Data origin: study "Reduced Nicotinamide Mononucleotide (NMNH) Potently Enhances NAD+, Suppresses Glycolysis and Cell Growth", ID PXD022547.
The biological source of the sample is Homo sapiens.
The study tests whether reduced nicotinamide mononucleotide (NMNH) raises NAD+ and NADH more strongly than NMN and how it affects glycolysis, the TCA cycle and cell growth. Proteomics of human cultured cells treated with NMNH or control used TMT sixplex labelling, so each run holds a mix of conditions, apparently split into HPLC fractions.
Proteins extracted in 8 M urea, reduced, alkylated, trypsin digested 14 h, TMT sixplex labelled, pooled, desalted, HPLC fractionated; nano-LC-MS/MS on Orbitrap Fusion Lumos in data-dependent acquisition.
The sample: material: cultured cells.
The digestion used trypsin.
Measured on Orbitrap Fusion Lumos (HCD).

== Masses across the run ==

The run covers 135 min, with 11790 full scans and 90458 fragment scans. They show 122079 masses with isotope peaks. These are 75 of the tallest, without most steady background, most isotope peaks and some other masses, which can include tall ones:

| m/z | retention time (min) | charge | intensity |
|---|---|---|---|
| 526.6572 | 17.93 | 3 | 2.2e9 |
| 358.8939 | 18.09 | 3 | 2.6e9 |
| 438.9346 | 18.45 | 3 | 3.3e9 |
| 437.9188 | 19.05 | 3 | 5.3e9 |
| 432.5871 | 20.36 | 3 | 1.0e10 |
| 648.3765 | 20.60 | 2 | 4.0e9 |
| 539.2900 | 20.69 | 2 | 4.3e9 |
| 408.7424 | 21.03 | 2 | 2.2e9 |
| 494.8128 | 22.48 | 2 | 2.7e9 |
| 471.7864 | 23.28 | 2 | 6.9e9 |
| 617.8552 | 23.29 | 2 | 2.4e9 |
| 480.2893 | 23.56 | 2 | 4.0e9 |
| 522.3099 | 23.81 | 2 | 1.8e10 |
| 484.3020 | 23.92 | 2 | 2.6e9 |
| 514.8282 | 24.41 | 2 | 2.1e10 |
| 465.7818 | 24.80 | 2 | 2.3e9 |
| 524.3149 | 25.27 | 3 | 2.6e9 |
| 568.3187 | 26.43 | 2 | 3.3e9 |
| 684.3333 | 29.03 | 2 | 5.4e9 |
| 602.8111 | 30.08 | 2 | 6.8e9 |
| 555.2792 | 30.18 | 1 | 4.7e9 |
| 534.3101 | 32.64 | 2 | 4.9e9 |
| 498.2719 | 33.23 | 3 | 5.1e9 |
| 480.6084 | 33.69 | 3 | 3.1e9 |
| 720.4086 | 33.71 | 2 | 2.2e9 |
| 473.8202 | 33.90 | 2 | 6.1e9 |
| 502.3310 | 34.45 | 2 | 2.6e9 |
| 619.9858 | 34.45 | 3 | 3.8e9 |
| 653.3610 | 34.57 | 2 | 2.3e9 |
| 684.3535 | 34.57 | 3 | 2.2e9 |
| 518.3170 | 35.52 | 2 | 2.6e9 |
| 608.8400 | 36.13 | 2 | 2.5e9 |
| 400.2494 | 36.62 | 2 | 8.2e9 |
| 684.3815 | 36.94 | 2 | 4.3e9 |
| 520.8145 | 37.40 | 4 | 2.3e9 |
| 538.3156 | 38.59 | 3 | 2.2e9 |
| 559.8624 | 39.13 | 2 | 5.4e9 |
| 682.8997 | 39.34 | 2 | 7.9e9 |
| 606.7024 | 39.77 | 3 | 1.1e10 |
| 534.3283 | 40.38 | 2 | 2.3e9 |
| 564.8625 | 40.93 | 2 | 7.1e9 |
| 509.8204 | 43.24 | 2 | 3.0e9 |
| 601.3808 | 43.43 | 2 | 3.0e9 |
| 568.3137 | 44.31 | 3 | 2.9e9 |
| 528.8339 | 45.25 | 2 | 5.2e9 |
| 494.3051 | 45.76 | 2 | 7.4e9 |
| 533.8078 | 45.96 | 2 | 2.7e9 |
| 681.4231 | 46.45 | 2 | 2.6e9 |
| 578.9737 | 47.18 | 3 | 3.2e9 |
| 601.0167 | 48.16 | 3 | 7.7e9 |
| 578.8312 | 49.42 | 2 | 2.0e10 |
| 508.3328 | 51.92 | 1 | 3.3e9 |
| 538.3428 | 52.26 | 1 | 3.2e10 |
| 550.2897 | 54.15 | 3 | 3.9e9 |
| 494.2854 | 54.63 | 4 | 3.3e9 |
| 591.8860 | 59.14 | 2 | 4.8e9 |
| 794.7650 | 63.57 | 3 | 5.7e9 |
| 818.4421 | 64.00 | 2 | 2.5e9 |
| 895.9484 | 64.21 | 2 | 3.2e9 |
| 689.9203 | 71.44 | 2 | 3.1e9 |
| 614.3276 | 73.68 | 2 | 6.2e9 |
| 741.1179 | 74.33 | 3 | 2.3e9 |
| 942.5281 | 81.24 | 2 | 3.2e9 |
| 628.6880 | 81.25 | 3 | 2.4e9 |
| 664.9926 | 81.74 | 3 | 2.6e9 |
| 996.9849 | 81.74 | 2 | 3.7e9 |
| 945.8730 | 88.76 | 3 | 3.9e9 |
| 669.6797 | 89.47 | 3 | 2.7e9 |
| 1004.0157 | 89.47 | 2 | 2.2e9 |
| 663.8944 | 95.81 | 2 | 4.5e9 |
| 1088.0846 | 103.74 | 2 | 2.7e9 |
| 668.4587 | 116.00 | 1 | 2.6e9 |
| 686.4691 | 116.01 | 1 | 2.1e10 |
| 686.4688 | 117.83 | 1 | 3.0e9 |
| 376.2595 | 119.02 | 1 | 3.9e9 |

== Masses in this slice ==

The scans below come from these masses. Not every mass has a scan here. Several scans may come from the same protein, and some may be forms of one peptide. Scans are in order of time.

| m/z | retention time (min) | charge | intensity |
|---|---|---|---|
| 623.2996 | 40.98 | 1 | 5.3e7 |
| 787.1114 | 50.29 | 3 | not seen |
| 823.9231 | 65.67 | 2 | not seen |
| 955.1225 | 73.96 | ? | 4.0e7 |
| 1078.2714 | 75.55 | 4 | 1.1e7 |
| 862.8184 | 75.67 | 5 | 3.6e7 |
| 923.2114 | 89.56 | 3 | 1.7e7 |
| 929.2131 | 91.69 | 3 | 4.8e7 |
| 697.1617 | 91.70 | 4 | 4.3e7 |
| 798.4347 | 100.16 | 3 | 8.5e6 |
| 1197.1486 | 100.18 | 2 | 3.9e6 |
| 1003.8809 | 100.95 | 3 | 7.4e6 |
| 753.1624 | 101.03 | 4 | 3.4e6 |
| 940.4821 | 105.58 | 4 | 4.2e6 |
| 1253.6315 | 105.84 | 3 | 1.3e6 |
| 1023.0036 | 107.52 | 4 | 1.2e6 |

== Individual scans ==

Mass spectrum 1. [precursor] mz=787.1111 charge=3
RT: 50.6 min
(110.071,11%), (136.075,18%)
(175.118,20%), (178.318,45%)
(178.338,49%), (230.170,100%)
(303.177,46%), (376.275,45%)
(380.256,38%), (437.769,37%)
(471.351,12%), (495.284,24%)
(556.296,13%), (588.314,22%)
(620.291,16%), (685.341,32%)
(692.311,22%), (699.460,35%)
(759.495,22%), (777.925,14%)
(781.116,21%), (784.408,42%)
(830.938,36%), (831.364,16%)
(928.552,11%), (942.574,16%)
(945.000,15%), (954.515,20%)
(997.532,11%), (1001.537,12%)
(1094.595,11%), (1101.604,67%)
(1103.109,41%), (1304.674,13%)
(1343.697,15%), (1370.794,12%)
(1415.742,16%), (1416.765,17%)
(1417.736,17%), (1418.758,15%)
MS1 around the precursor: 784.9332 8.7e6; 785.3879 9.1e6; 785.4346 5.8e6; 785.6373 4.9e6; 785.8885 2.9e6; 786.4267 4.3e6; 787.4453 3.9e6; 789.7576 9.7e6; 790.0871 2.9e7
Candidates, best first:
* K(+229.16)ILDSVGIEADDDRLNK(+229.16) | 0.95
Source protein: Large ribosomal subunit protein P2 (RPLP2, P05387)
Identified fragments: 230.170: tag ion, 376.275: y1+, 380.256: y4++, 437.769: y5++, 830.938: y13++, 699.460: b4+, 495.284: y6++, 759.495: y4+, 588.314: y8++, 781.116: precursor-H2O+++, 1417.736: y10+, 942.574: b7+, 945.000: y15++, 1304.674: y9+, 471.351: b2+, 1001.537: y16++

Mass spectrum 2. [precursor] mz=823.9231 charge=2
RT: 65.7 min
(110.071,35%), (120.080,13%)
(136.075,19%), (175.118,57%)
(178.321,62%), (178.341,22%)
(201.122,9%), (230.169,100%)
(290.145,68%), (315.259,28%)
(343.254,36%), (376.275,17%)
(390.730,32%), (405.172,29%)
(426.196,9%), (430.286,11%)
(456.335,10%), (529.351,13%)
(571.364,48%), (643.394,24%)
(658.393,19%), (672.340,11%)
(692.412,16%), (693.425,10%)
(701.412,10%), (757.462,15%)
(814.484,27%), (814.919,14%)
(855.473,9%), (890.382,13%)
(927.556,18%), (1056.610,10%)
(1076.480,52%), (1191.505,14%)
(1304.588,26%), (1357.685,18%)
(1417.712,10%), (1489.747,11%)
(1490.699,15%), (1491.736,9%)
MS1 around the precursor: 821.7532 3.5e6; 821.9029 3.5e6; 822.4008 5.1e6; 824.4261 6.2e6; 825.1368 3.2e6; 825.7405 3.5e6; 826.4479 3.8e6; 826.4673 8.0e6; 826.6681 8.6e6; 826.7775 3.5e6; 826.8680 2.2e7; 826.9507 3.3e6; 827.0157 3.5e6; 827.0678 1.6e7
Candidates, best first:
* (+229.16)-ILDSVGIEADDDR | 0.99
Source protein: Large ribosomal subunit protein P2 (RPLP2, P05387)
Identified fragments: 230.169: tag ion, 290.145: y2+, 175.118: y1+, 1076.480: y10+, 571.364: b3+, 343.254: b1+, 405.172: y3+, 315.259: a1+, 814.484: b6+, 1304.588: y12+, 658.393: b4+, 757.462: b5+, 1191.505: y11+, 814.919: precursor-H2O++, 890.382: y8+, 456.335: b2+, 1056.610: b8+

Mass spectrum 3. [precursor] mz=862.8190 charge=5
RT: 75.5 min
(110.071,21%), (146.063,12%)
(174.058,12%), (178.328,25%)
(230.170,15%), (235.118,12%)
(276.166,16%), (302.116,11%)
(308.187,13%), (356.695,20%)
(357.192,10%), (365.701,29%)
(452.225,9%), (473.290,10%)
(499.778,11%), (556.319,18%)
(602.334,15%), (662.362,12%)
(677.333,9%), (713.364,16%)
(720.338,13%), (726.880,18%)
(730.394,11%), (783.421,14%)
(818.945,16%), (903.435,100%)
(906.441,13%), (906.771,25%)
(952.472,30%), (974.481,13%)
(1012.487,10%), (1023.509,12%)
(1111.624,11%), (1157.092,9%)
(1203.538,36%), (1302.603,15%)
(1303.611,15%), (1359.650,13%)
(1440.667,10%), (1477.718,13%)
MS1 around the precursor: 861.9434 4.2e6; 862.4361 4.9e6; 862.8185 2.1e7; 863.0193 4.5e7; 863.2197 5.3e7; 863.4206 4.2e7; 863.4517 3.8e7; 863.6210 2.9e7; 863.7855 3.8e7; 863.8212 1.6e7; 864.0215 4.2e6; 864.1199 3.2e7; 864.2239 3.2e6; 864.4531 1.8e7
Candidates, best first:
* (+42.01)-MQEK(+229.16)DASSQGFLPHFQHFATQAIHVGQDPEQWTSR | 0.90
Source protein: Cystathionine gamma-lyase (CTH, P32929)
Identified fragments: 903.435: b5+, 1203.538: y10+, 906.771: y23+++ isotope, 110.071: immonium H, 1303.611: y11+ isotope, 1302.603: y11+, 230.170: tag ion, 602.334: int EK(+229.16)D, 720.338: y12++, 906.441: y23+++, 974.481: b6+, 146.063: a1+, 174.058: b1+, 730.394: int QEK(+229.16)D, 302.116: b2+, 677.333: y5+, 452.225: b5++
Likely co-fragmented peptide: (+229.16)-GRPVPMMIPDELAPTYSLDTR [z=3] - 276.166: y2+, 952.472: y8+, 1023.509: y9+, 1111.624: b8+, 1477.718: y13+

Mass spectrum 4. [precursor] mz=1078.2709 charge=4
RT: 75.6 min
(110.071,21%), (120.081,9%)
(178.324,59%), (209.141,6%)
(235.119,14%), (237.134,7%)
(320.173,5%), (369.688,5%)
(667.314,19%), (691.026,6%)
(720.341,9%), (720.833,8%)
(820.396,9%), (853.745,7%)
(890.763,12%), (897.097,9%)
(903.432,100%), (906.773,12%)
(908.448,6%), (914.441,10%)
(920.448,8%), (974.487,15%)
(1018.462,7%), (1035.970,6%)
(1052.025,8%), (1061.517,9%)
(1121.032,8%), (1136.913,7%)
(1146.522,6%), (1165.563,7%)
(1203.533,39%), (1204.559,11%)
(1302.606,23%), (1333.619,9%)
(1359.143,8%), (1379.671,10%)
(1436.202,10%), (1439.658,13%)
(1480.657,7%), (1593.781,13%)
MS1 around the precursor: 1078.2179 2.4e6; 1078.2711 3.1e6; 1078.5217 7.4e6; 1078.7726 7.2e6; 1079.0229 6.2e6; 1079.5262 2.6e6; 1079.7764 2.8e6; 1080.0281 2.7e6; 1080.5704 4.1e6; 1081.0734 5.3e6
Same neutral mass as scan 3, in a different charge state and at about the same time. Recurring here: that scan's b5+, b6+, y10+, y11+ and y12++.
Candidates, best first:
* (+42.01)-MQEK(+229.16)DASSQGFLPHFQHFATQAIHVGQDPEQWTSR | 0.90
Source protein: Cystathionine gamma-lyase (CTH, P32929)
Identified fragments: 903.432: b5+, 1203.533: y10+, 1302.606: y11+, 110.071: immonium H, 667.314: b10++, 974.487: b6+, 235.119: int PH, 1439.658: y12+, 1593.781: b12+, 1436.202: b23++, 1379.671: b22++, 914.441: b14++, 1333.619: b10+, 720.341: y12++, 1061.517: b7+, 120.081: immonium F, 1359.143: y23++, 1052.025: b16++, 853.745: b20+++, 1018.462: y8+, 237.134: int HV, 1146.522: y9+, 209.141: int HV-CO

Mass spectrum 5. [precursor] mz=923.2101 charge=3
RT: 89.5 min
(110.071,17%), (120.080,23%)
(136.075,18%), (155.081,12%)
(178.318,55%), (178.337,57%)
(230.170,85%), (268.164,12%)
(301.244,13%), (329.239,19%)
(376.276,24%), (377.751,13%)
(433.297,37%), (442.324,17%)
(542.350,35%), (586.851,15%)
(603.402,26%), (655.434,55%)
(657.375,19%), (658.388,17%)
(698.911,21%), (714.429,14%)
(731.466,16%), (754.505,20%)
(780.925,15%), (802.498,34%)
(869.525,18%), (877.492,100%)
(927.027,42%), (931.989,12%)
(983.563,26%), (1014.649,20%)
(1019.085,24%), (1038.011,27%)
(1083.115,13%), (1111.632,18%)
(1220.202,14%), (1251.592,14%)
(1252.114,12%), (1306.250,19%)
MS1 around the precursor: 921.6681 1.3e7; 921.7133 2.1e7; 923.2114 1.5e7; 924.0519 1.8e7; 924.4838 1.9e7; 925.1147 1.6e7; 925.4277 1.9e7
Candidates, best first:
* (+229.16)-VISELN(-17.03)GK(+229.16)NIEDVIAQGIGK(+229.16) | 0.35
* (+229.16)-VISELNGK(+229.16)N(-17.03)IEDVIAQGIGK(+229.16) | 0.35
The fragments leave the site open.
Source protein: Large ribosomal subunit protein P2 (RPLP2, P05387), if the peptide is right
Identified fragments for the first candidate: 877.492: b12++, 230.170: tag ion, 927.027: b13++, 433.297: y2+, 802.498: y6+, 603.402: y4+, 983.563: b14++, 1019.085: b15++, 376.276: y1+, 698.911: b9++, 1014.649: y8+, 329.239: b1+, 1111.632: b17++, 442.324: b2+, 731.466: y5+, 714.429: y5-NH3+, 1220.202: y19++, 1083.115: b16++, 301.244: a1+

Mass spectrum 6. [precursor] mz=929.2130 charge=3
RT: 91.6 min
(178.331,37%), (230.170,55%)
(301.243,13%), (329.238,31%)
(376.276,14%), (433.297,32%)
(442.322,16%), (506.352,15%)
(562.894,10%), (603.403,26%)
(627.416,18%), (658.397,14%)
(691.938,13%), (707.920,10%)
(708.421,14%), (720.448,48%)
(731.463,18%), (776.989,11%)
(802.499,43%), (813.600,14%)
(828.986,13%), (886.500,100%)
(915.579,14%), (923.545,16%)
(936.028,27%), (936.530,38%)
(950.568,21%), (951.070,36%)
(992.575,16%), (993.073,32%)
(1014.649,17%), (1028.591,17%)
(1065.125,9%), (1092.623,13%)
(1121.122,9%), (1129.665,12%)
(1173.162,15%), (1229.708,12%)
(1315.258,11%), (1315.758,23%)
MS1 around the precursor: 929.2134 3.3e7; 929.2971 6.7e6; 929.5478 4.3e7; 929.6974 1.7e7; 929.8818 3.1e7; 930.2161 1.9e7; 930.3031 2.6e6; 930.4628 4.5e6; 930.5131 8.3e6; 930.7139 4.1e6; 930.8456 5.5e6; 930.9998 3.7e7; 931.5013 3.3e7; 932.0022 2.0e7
Candidates, best first:
* (+229.16)-VISELN(+0.98)GK(+229.16)NIEDVIAQGIGK(+229.16) | 0.95
Source protein: Large ribosomal subunit protein P2 (RPLP2, P05387)
Identified fragments: 886.500: b6+, 230.170: tag ion, 802.499: y6+, 936.530: b13++ isotope, 951.070: y14++ isotope, 433.297: y2+, 993.073: b14++ isotope, 329.238: b1+, 936.028: b13++, 603.403: y4+, 950.568: y14++, 731.463: y5+, 1014.649: y8+, 992.575: b14++, 923.545: precursor-NH3+++, 442.322: b2+, 915.579: y7+, 658.397: b4+, 708.421: b9++ isotope, 376.276: y1+, 828.986: b11++, 301.243: a1+, 1129.665: y9+, 707.920: b9++

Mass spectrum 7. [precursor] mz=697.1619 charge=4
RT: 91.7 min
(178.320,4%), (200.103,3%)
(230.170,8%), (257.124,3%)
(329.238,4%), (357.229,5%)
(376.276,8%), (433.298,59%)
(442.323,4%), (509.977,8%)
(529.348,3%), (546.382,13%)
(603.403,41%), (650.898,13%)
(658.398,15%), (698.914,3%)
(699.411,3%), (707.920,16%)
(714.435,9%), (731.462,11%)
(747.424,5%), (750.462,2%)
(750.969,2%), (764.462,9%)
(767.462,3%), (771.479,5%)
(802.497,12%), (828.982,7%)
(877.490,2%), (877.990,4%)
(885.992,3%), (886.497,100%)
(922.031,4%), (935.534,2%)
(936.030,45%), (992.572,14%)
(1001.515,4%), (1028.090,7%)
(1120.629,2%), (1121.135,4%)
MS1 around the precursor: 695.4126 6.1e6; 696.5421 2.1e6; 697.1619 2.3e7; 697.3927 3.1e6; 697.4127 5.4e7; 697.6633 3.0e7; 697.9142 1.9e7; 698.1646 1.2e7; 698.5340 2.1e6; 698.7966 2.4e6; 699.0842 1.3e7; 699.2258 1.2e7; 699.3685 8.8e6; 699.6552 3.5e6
Same neutral mass as scan 6, at another charge and at about the same time. Recurring here: scan 6's b11++, b13++, b14++, y1+, y2+, y4+, y5+ and y6+.
Candidates, best first:
* (+229.16)-VISELN(+0.98)GK(+229.16)NIEDVIAQGIGK(+229.16) | 0.75
* (+229.16)-VISELNGK(+229.16)N(+0.98)IEDVIAQGIGK(+229.16) | 0.10
The fragments leave the site open.
Source protein: Large ribosomal subunit protein P2 (RPLP2, P05387)
Identified fragments for the first candidate: 433.298: y2+, 936.030: b13++, 603.403: y4+, 707.920: b9++, 658.398: b4+, 992.572: b14++, 546.382: y3+, 650.898: b8++, 802.497: y6+, 731.462: y5+, 714.435: y5-NH3+, 764.462: b10++, 376.276: y1+, 230.170: tag ion, 828.982: b11++, 1028.090: b15++, 771.479: b5+, 329.238: b1+, 442.323: b2+, 1121.135: b17++ isotope, 877.990: b12-NH3++, 200.103: int AQ, 257.124: int AQG, 699.411: b9-NH3++, 698.914: b9-H2O++, 877.490: b12-H2O++, 1120.629: b17++

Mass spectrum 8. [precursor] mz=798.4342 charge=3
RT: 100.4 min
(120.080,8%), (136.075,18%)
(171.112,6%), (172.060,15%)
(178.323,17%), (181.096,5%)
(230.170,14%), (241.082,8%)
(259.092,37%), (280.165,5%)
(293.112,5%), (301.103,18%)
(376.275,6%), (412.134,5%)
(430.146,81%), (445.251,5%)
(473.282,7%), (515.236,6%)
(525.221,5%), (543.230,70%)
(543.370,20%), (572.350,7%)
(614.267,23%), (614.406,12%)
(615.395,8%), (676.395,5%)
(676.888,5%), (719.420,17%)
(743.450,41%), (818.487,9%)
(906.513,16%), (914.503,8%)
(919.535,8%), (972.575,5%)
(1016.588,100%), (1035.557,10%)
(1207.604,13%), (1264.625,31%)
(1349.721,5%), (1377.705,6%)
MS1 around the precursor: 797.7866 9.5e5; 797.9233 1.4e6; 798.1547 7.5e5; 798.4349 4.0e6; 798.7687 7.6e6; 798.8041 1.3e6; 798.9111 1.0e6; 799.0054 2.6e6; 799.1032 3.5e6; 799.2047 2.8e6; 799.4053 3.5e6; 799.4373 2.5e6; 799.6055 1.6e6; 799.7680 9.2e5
Candidates, best first:
* (+229.16)-IK(+72.02)AEYEGDGIPTVFVAVAGR | 0.75
Source protein: Bifunctional phosphoribosylaminoimidazole carboxylase/phosphoribosylaminoimidazole succinocarboxamide synthetase (PAICS, P22234), if the peptide is right
Identified fragments: 1016.588: y10+, 743.450: b4+, 1264.625: b9+, 543.370: b2+, 136.075: immonium Y, 719.420: y7+, 906.513: b5+, 230.170: tag ion, 1207.604: b8+, 614.406: b3+, 1035.557: b6+, 818.487: y8+, 120.080: immonium F, 919.535: y9+, 473.282: y5+, 572.350: y6+, 1377.705: b10+, 171.112: int GI, 1349.721: a10+, 293.112: int EY, 445.251: b5-NH3++

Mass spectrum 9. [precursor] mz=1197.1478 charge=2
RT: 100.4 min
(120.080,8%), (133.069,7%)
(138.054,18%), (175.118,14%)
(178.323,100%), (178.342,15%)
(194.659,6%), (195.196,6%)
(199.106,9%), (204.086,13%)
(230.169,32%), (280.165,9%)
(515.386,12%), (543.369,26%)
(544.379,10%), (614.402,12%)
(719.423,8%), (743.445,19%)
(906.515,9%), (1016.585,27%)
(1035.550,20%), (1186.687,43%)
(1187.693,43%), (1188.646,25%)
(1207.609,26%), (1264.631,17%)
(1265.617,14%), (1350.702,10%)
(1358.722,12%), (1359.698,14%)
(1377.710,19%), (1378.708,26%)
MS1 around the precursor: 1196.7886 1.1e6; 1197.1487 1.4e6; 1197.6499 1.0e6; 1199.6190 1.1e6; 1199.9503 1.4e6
Candidates, best first:
* (+229.16)-IK(+72.02)AEYEGDGIPTVFVAVAGR | 0.75
Source protein: Bifunctional phosphoribosylaminoimidazole carboxylase/phosphoribosylaminoimidazole succinocarboxamide synthetase (PAICS, P22234), if the peptide is right
Identified fragments: 1187.693: y12+ isotope, 1186.687: y12+, 230.169: tag ion, 1016.585: y10+, 543.369: b2+, 1207.609: b8+, 1378.708: b10+ isotope, 1188.646: precursor-NH3++, 1035.550: b6+, 1377.710: b10+, 743.445: b4+, 1264.631: b9+, 175.118: y1+, 1359.698: b10-H2O+, 1358.722: y14+, 515.386: a2+, 614.402: b3+, 906.515: b5+, 199.106: int PT, 120.080: immonium F, 719.423: y7+

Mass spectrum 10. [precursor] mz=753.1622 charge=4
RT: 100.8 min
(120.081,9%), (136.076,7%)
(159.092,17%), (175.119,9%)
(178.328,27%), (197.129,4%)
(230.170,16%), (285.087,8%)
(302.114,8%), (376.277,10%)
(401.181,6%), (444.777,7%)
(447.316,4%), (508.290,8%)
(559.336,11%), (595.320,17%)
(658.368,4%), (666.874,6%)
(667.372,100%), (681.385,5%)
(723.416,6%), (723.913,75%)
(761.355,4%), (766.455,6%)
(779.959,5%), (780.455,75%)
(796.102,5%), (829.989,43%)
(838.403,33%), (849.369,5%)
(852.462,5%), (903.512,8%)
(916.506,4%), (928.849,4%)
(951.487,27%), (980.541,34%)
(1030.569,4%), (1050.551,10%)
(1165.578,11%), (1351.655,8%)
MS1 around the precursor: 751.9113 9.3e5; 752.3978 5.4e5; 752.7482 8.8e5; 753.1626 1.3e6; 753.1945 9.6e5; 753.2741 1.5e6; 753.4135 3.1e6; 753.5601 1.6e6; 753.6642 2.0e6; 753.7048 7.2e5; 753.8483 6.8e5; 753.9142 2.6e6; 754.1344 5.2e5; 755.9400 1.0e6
Candidates, best first:
* (+229.16)-LASGSK(+229.16)DTDIIVWDVINESGLYR | 0.99
Source protein: WD repeat-containing protein 3 (WDR3, Q9UNX4)
Identified fragments: 667.372: b9++, 780.455: b11++, 723.913: b10++, 829.989: b12++, 980.541: b14++, 838.403: y7+, 951.487: y8+, 595.320: y5+, 159.092: immonium W, 230.170: tag ion, 1165.578: y10+, 559.336: b7++, 1050.551: y9+, 175.119: y1+, 302.114: int WD, 1351.655: y11+, 508.290: y4+, 136.076: immonium Y, 401.181: int VWD, 658.368: b9-H2O++

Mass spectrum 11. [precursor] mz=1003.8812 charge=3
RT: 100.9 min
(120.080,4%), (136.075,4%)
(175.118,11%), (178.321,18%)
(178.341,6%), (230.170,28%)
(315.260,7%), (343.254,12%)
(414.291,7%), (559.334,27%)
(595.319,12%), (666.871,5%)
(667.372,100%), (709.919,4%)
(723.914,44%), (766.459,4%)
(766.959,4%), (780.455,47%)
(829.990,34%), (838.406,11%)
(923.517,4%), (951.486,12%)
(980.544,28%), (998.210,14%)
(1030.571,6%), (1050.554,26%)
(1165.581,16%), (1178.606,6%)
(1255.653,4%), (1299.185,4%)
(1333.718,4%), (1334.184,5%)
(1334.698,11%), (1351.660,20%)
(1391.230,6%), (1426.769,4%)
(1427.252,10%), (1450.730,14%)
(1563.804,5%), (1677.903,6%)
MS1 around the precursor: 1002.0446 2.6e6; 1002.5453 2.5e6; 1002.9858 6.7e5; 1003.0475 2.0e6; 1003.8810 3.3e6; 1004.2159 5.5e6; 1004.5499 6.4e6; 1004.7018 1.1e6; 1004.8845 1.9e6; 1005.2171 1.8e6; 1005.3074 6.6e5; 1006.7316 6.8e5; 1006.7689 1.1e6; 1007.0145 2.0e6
Same neutral mass as scan 10, at another charge and at about the same time. Recurring here: scan 10's b14++, y1+, y5+, y7+, y8+, y9+, y10+ and y11+.
Candidates, best first:
* (+229.16)-LASGSK(+229.16)DTDIIVWDVINESGLYR | 0.99
Source protein: WD repeat-containing protein 3 (WDR3, Q9UNX4)
Identified fragments: 667.372: b9++, 780.455: b11++, 723.914: b10++, 829.990: b12++, 230.170: tag ion, 980.544: b14++, 559.334: b7++, 1050.554: y9+, 1351.660: y11+, 1165.581: y10+, 1450.730: y12+, 998.210: precursor-NH3+++, 595.319: y5+, 343.254: b1+, 951.486: y8+, 175.118: y1+, 838.406: y7+, 315.260: a1+, 414.291: b2+, 1563.804: y13+, 1334.184: y22++, 136.075: immonium Y

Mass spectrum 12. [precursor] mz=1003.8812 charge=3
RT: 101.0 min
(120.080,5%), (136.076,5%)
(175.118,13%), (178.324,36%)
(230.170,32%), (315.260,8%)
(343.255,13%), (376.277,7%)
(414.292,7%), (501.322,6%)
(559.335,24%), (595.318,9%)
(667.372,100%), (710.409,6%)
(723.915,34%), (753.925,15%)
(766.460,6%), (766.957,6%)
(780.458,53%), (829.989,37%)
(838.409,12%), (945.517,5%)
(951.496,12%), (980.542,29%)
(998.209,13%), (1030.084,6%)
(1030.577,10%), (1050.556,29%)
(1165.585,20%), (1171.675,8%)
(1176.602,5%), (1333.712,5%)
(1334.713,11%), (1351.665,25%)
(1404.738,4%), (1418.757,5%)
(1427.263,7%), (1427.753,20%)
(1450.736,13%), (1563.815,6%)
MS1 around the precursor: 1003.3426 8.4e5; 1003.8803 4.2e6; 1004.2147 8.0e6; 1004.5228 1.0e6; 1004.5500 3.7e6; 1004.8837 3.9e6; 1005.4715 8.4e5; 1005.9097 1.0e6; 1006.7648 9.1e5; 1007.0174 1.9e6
Same precursor as scan 11 and at about the same time. Recurring here: that scan's y5+, y7+, y8+, y9+, y10+, y11+, y12+ and y13+.
Candidates, best first:
* (+229.16)-LASGSK(+229.16)DTDIIVWDVINESGLYR | 0.99
Source protein: WD repeat-containing protein 3 (WDR3, Q9UNX4)
Identified fragments: 667.372: b9++, 780.458: b11++, 829.989: b12++, 723.915: b10++, 230.170: tag ion, 980.542: b14++, 1050.556: y9+, 1351.665: y11+, 559.335: b7++, 1165.585: y10+, 1450.736: y12+, 998.209: precursor-NH3+++, 175.118: y1+, 343.255: b1+, 838.409: y7+, 951.496: y8+, 1030.577: b15++ isotope, 595.318: y5+, 315.260: a1+, 414.292: b2+, 501.322: b3+, 1030.084: b15++, 1563.815: y13+, 136.076: immonium Y

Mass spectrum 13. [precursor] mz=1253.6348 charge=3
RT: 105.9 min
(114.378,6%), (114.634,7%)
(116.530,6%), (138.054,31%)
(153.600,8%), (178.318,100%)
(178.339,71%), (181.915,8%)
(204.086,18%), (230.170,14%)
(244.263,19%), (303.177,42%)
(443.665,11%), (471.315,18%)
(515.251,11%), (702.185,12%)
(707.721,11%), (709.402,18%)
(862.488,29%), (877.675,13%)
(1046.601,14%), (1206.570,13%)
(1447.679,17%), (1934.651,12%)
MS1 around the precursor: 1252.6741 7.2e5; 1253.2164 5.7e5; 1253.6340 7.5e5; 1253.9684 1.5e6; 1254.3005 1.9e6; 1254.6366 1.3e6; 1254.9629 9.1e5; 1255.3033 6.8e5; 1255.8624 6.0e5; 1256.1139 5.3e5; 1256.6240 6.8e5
Candidates, best first:
* (+229.16)-LQLYDLASGNLLETIDAHDGALWSMSLSPDQR | 0.60
Source protein: WD repeat-containing protein 3 (WDR3, Q9UNX4), if the peptide is right
Identified fragments: 303.177: y2+, 862.488: b5+, 471.315: b2+, 1447.679: y13+, 1046.601: b7+, 230.170: tag ion, 1206.570: y10+, 515.251: y4+

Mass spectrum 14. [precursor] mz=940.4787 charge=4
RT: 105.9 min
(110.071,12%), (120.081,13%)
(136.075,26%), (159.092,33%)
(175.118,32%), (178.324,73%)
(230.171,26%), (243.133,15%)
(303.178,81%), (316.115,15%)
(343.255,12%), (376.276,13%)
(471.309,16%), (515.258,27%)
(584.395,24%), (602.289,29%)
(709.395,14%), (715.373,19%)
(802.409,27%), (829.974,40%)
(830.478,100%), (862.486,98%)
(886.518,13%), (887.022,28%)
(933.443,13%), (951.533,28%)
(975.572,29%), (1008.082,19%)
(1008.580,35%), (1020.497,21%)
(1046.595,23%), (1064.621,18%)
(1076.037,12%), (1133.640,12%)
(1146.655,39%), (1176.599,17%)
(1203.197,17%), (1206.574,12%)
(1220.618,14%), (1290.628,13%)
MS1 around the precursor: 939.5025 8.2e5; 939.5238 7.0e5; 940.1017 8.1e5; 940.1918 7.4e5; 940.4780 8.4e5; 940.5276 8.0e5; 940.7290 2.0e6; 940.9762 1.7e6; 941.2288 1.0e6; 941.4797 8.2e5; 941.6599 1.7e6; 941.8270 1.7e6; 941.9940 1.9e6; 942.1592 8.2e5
Candidates, best first:
* (+229.16)-LQLYDLASGNLLETIDAHDGALWSMSLSPDQR | 0.99
Source protein: WD repeat-containing protein 3 (WDR3, Q9UNX4)
Identified fragments: 862.486: b5+, 303.178: y2+, 159.092: immonium W, 175.118: y1+, 975.572: b6+, 602.289: y5+, 515.258: y4+, 802.409: y7+, 136.075: immonium Y, 230.171: tag ion, 584.395: b3+, 1046.595: b7+, 715.373: y6+, 1176.599: b20-NH3++, 471.309: b2+, 243.133: int LE, 1220.618: b21++, 933.443: y8+, 1133.640: b8+, 343.255: b1+, 1206.574: y10+, 110.071: immonium H

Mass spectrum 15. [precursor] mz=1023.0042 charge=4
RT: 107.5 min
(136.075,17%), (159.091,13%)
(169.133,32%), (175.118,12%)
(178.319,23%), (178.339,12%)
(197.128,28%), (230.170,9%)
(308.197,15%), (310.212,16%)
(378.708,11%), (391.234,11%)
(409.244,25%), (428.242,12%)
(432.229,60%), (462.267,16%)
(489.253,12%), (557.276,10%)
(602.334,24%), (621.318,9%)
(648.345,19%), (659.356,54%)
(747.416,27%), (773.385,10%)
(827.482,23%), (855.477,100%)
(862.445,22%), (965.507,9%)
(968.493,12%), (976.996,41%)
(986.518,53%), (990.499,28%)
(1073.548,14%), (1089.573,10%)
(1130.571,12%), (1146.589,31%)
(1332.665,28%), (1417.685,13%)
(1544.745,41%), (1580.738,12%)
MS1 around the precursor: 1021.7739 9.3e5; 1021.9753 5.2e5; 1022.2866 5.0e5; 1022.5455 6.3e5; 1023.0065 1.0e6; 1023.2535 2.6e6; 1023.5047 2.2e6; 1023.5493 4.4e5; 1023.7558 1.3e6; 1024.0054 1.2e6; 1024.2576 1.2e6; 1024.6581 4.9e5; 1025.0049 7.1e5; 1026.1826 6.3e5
Candidates, best first:
* (+229.16)-SN(+0.98)GLGPVMSGNTAYPVISC(+57.02)PPLTPDWGVQDVWSSLR isolated at M+1 | 0.90
Source protein: Bifunctional phosphoribosylaminoimidazole carboxylase/phosphoribosylaminoimidazole succinocarboxamide synthetase (PAICS, P22234)
Identified fragments: 855.477: b7+, 432.229: b2+, 659.356: b5+, 986.518: b8+, 976.996: y17++, 1544.745: y13+, 169.133: int PV-CO, 1146.589: y10+, 1332.665: y11+, 990.499: y8+, 197.128: int PV, 747.416: y6+, 409.244: int PPLT, 602.334: b4+, 827.482: a7+, 862.445: y7+, 648.345: y5+, 136.075: immonium Y, 462.267: y4+, 310.212: int PVI, 308.197: int PPL, 1073.548: b9+, 159.091: immonium W, 489.253: b3+, 1130.571: b10+, 175.118: y1+, 1089.573: y9+, 557.276: int PVISC(+57.02), 230.170: tag ion

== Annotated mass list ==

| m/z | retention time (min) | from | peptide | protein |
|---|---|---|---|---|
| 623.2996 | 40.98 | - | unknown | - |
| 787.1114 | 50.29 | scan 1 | K(+229.16)ILDSVGIEADDDRLNK(+229.16) | RPLP2 |
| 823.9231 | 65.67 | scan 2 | (+229.16)-ILDSVGIEADDDR | RPLP2 |
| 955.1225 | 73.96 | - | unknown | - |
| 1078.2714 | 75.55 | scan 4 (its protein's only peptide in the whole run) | (+42.01)-MQEK(+229.16)DASSQGFLPHFQHFATQAIHVGQDPEQWTSR | CTH (rests on one peptide) |
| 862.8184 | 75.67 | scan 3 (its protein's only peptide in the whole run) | (+42.01)-MQEK(+229.16)DASSQGFLPHFQHFATQAIHVGQDPEQWTSR | CTH (rests on one peptide) |
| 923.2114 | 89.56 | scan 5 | (+229.16)-VISELN(-17.03)GK(+229.16)NIEDVIAQGIGK(+229.16) (only a guess) | RPLP2, if the peptide is right |
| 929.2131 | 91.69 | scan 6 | (+229.16)-VISELN(+0.98)GK(+229.16)NIEDVIAQGIGK(+229.16) | RPLP2 |
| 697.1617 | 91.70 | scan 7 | (+229.16)-VISELN(+0.98)GK(+229.16)NIEDVIAQGIGK(+229.16) (site uncertain) | RPLP2 |
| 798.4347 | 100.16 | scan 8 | (+229.16)-IK(+72.02)AEYEGDGIPTVFVAVAGR (uncertain) | PAICS, if the peptide is right |
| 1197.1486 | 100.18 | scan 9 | (+229.16)-IK(+72.02)AEYEGDGIPTVFVAVAGR (uncertain) | PAICS, if the peptide is right |
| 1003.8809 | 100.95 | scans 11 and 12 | (+229.16)-LASGSK(+229.16)DTDIIVWDVINESGLYR | WDR3 |
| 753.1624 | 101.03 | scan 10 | (+229.16)-LASGSK(+229.16)DTDIIVWDVINESGLYR | WDR3 |
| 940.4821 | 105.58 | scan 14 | (+229.16)-LQLYDLASGNLLETIDAHDGALWSMSLSPDQR | WDR3 |
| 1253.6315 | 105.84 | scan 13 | (+229.16)-LQLYDLASGNLLETIDAHDGALWSMSLSPDQR (uncertain) | WDR3, if the peptide is right |
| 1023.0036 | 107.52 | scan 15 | (+229.16)-SN(+0.98)GLGPVMSGNTAYPVISC(+57.02)PPLTPDWGVQDVWSSLR isolated at M+1 | PAICS |

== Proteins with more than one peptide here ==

- Scans 1, 2, 6 and 7: 3 peptides of Large ribosomal subunit protein P2 (RPLP2, P05387). These scans cover residues 25-61 of its 115 residues. Scan 5 may belong here too.
- Scans 10, 11, 12 and 14: 2 peptides of WD repeat-containing protein 3 (WDR3, Q9UNX4). These scans cover residues 122-144 and 478-509 of its 943 residues. Scan 13 may belong here too.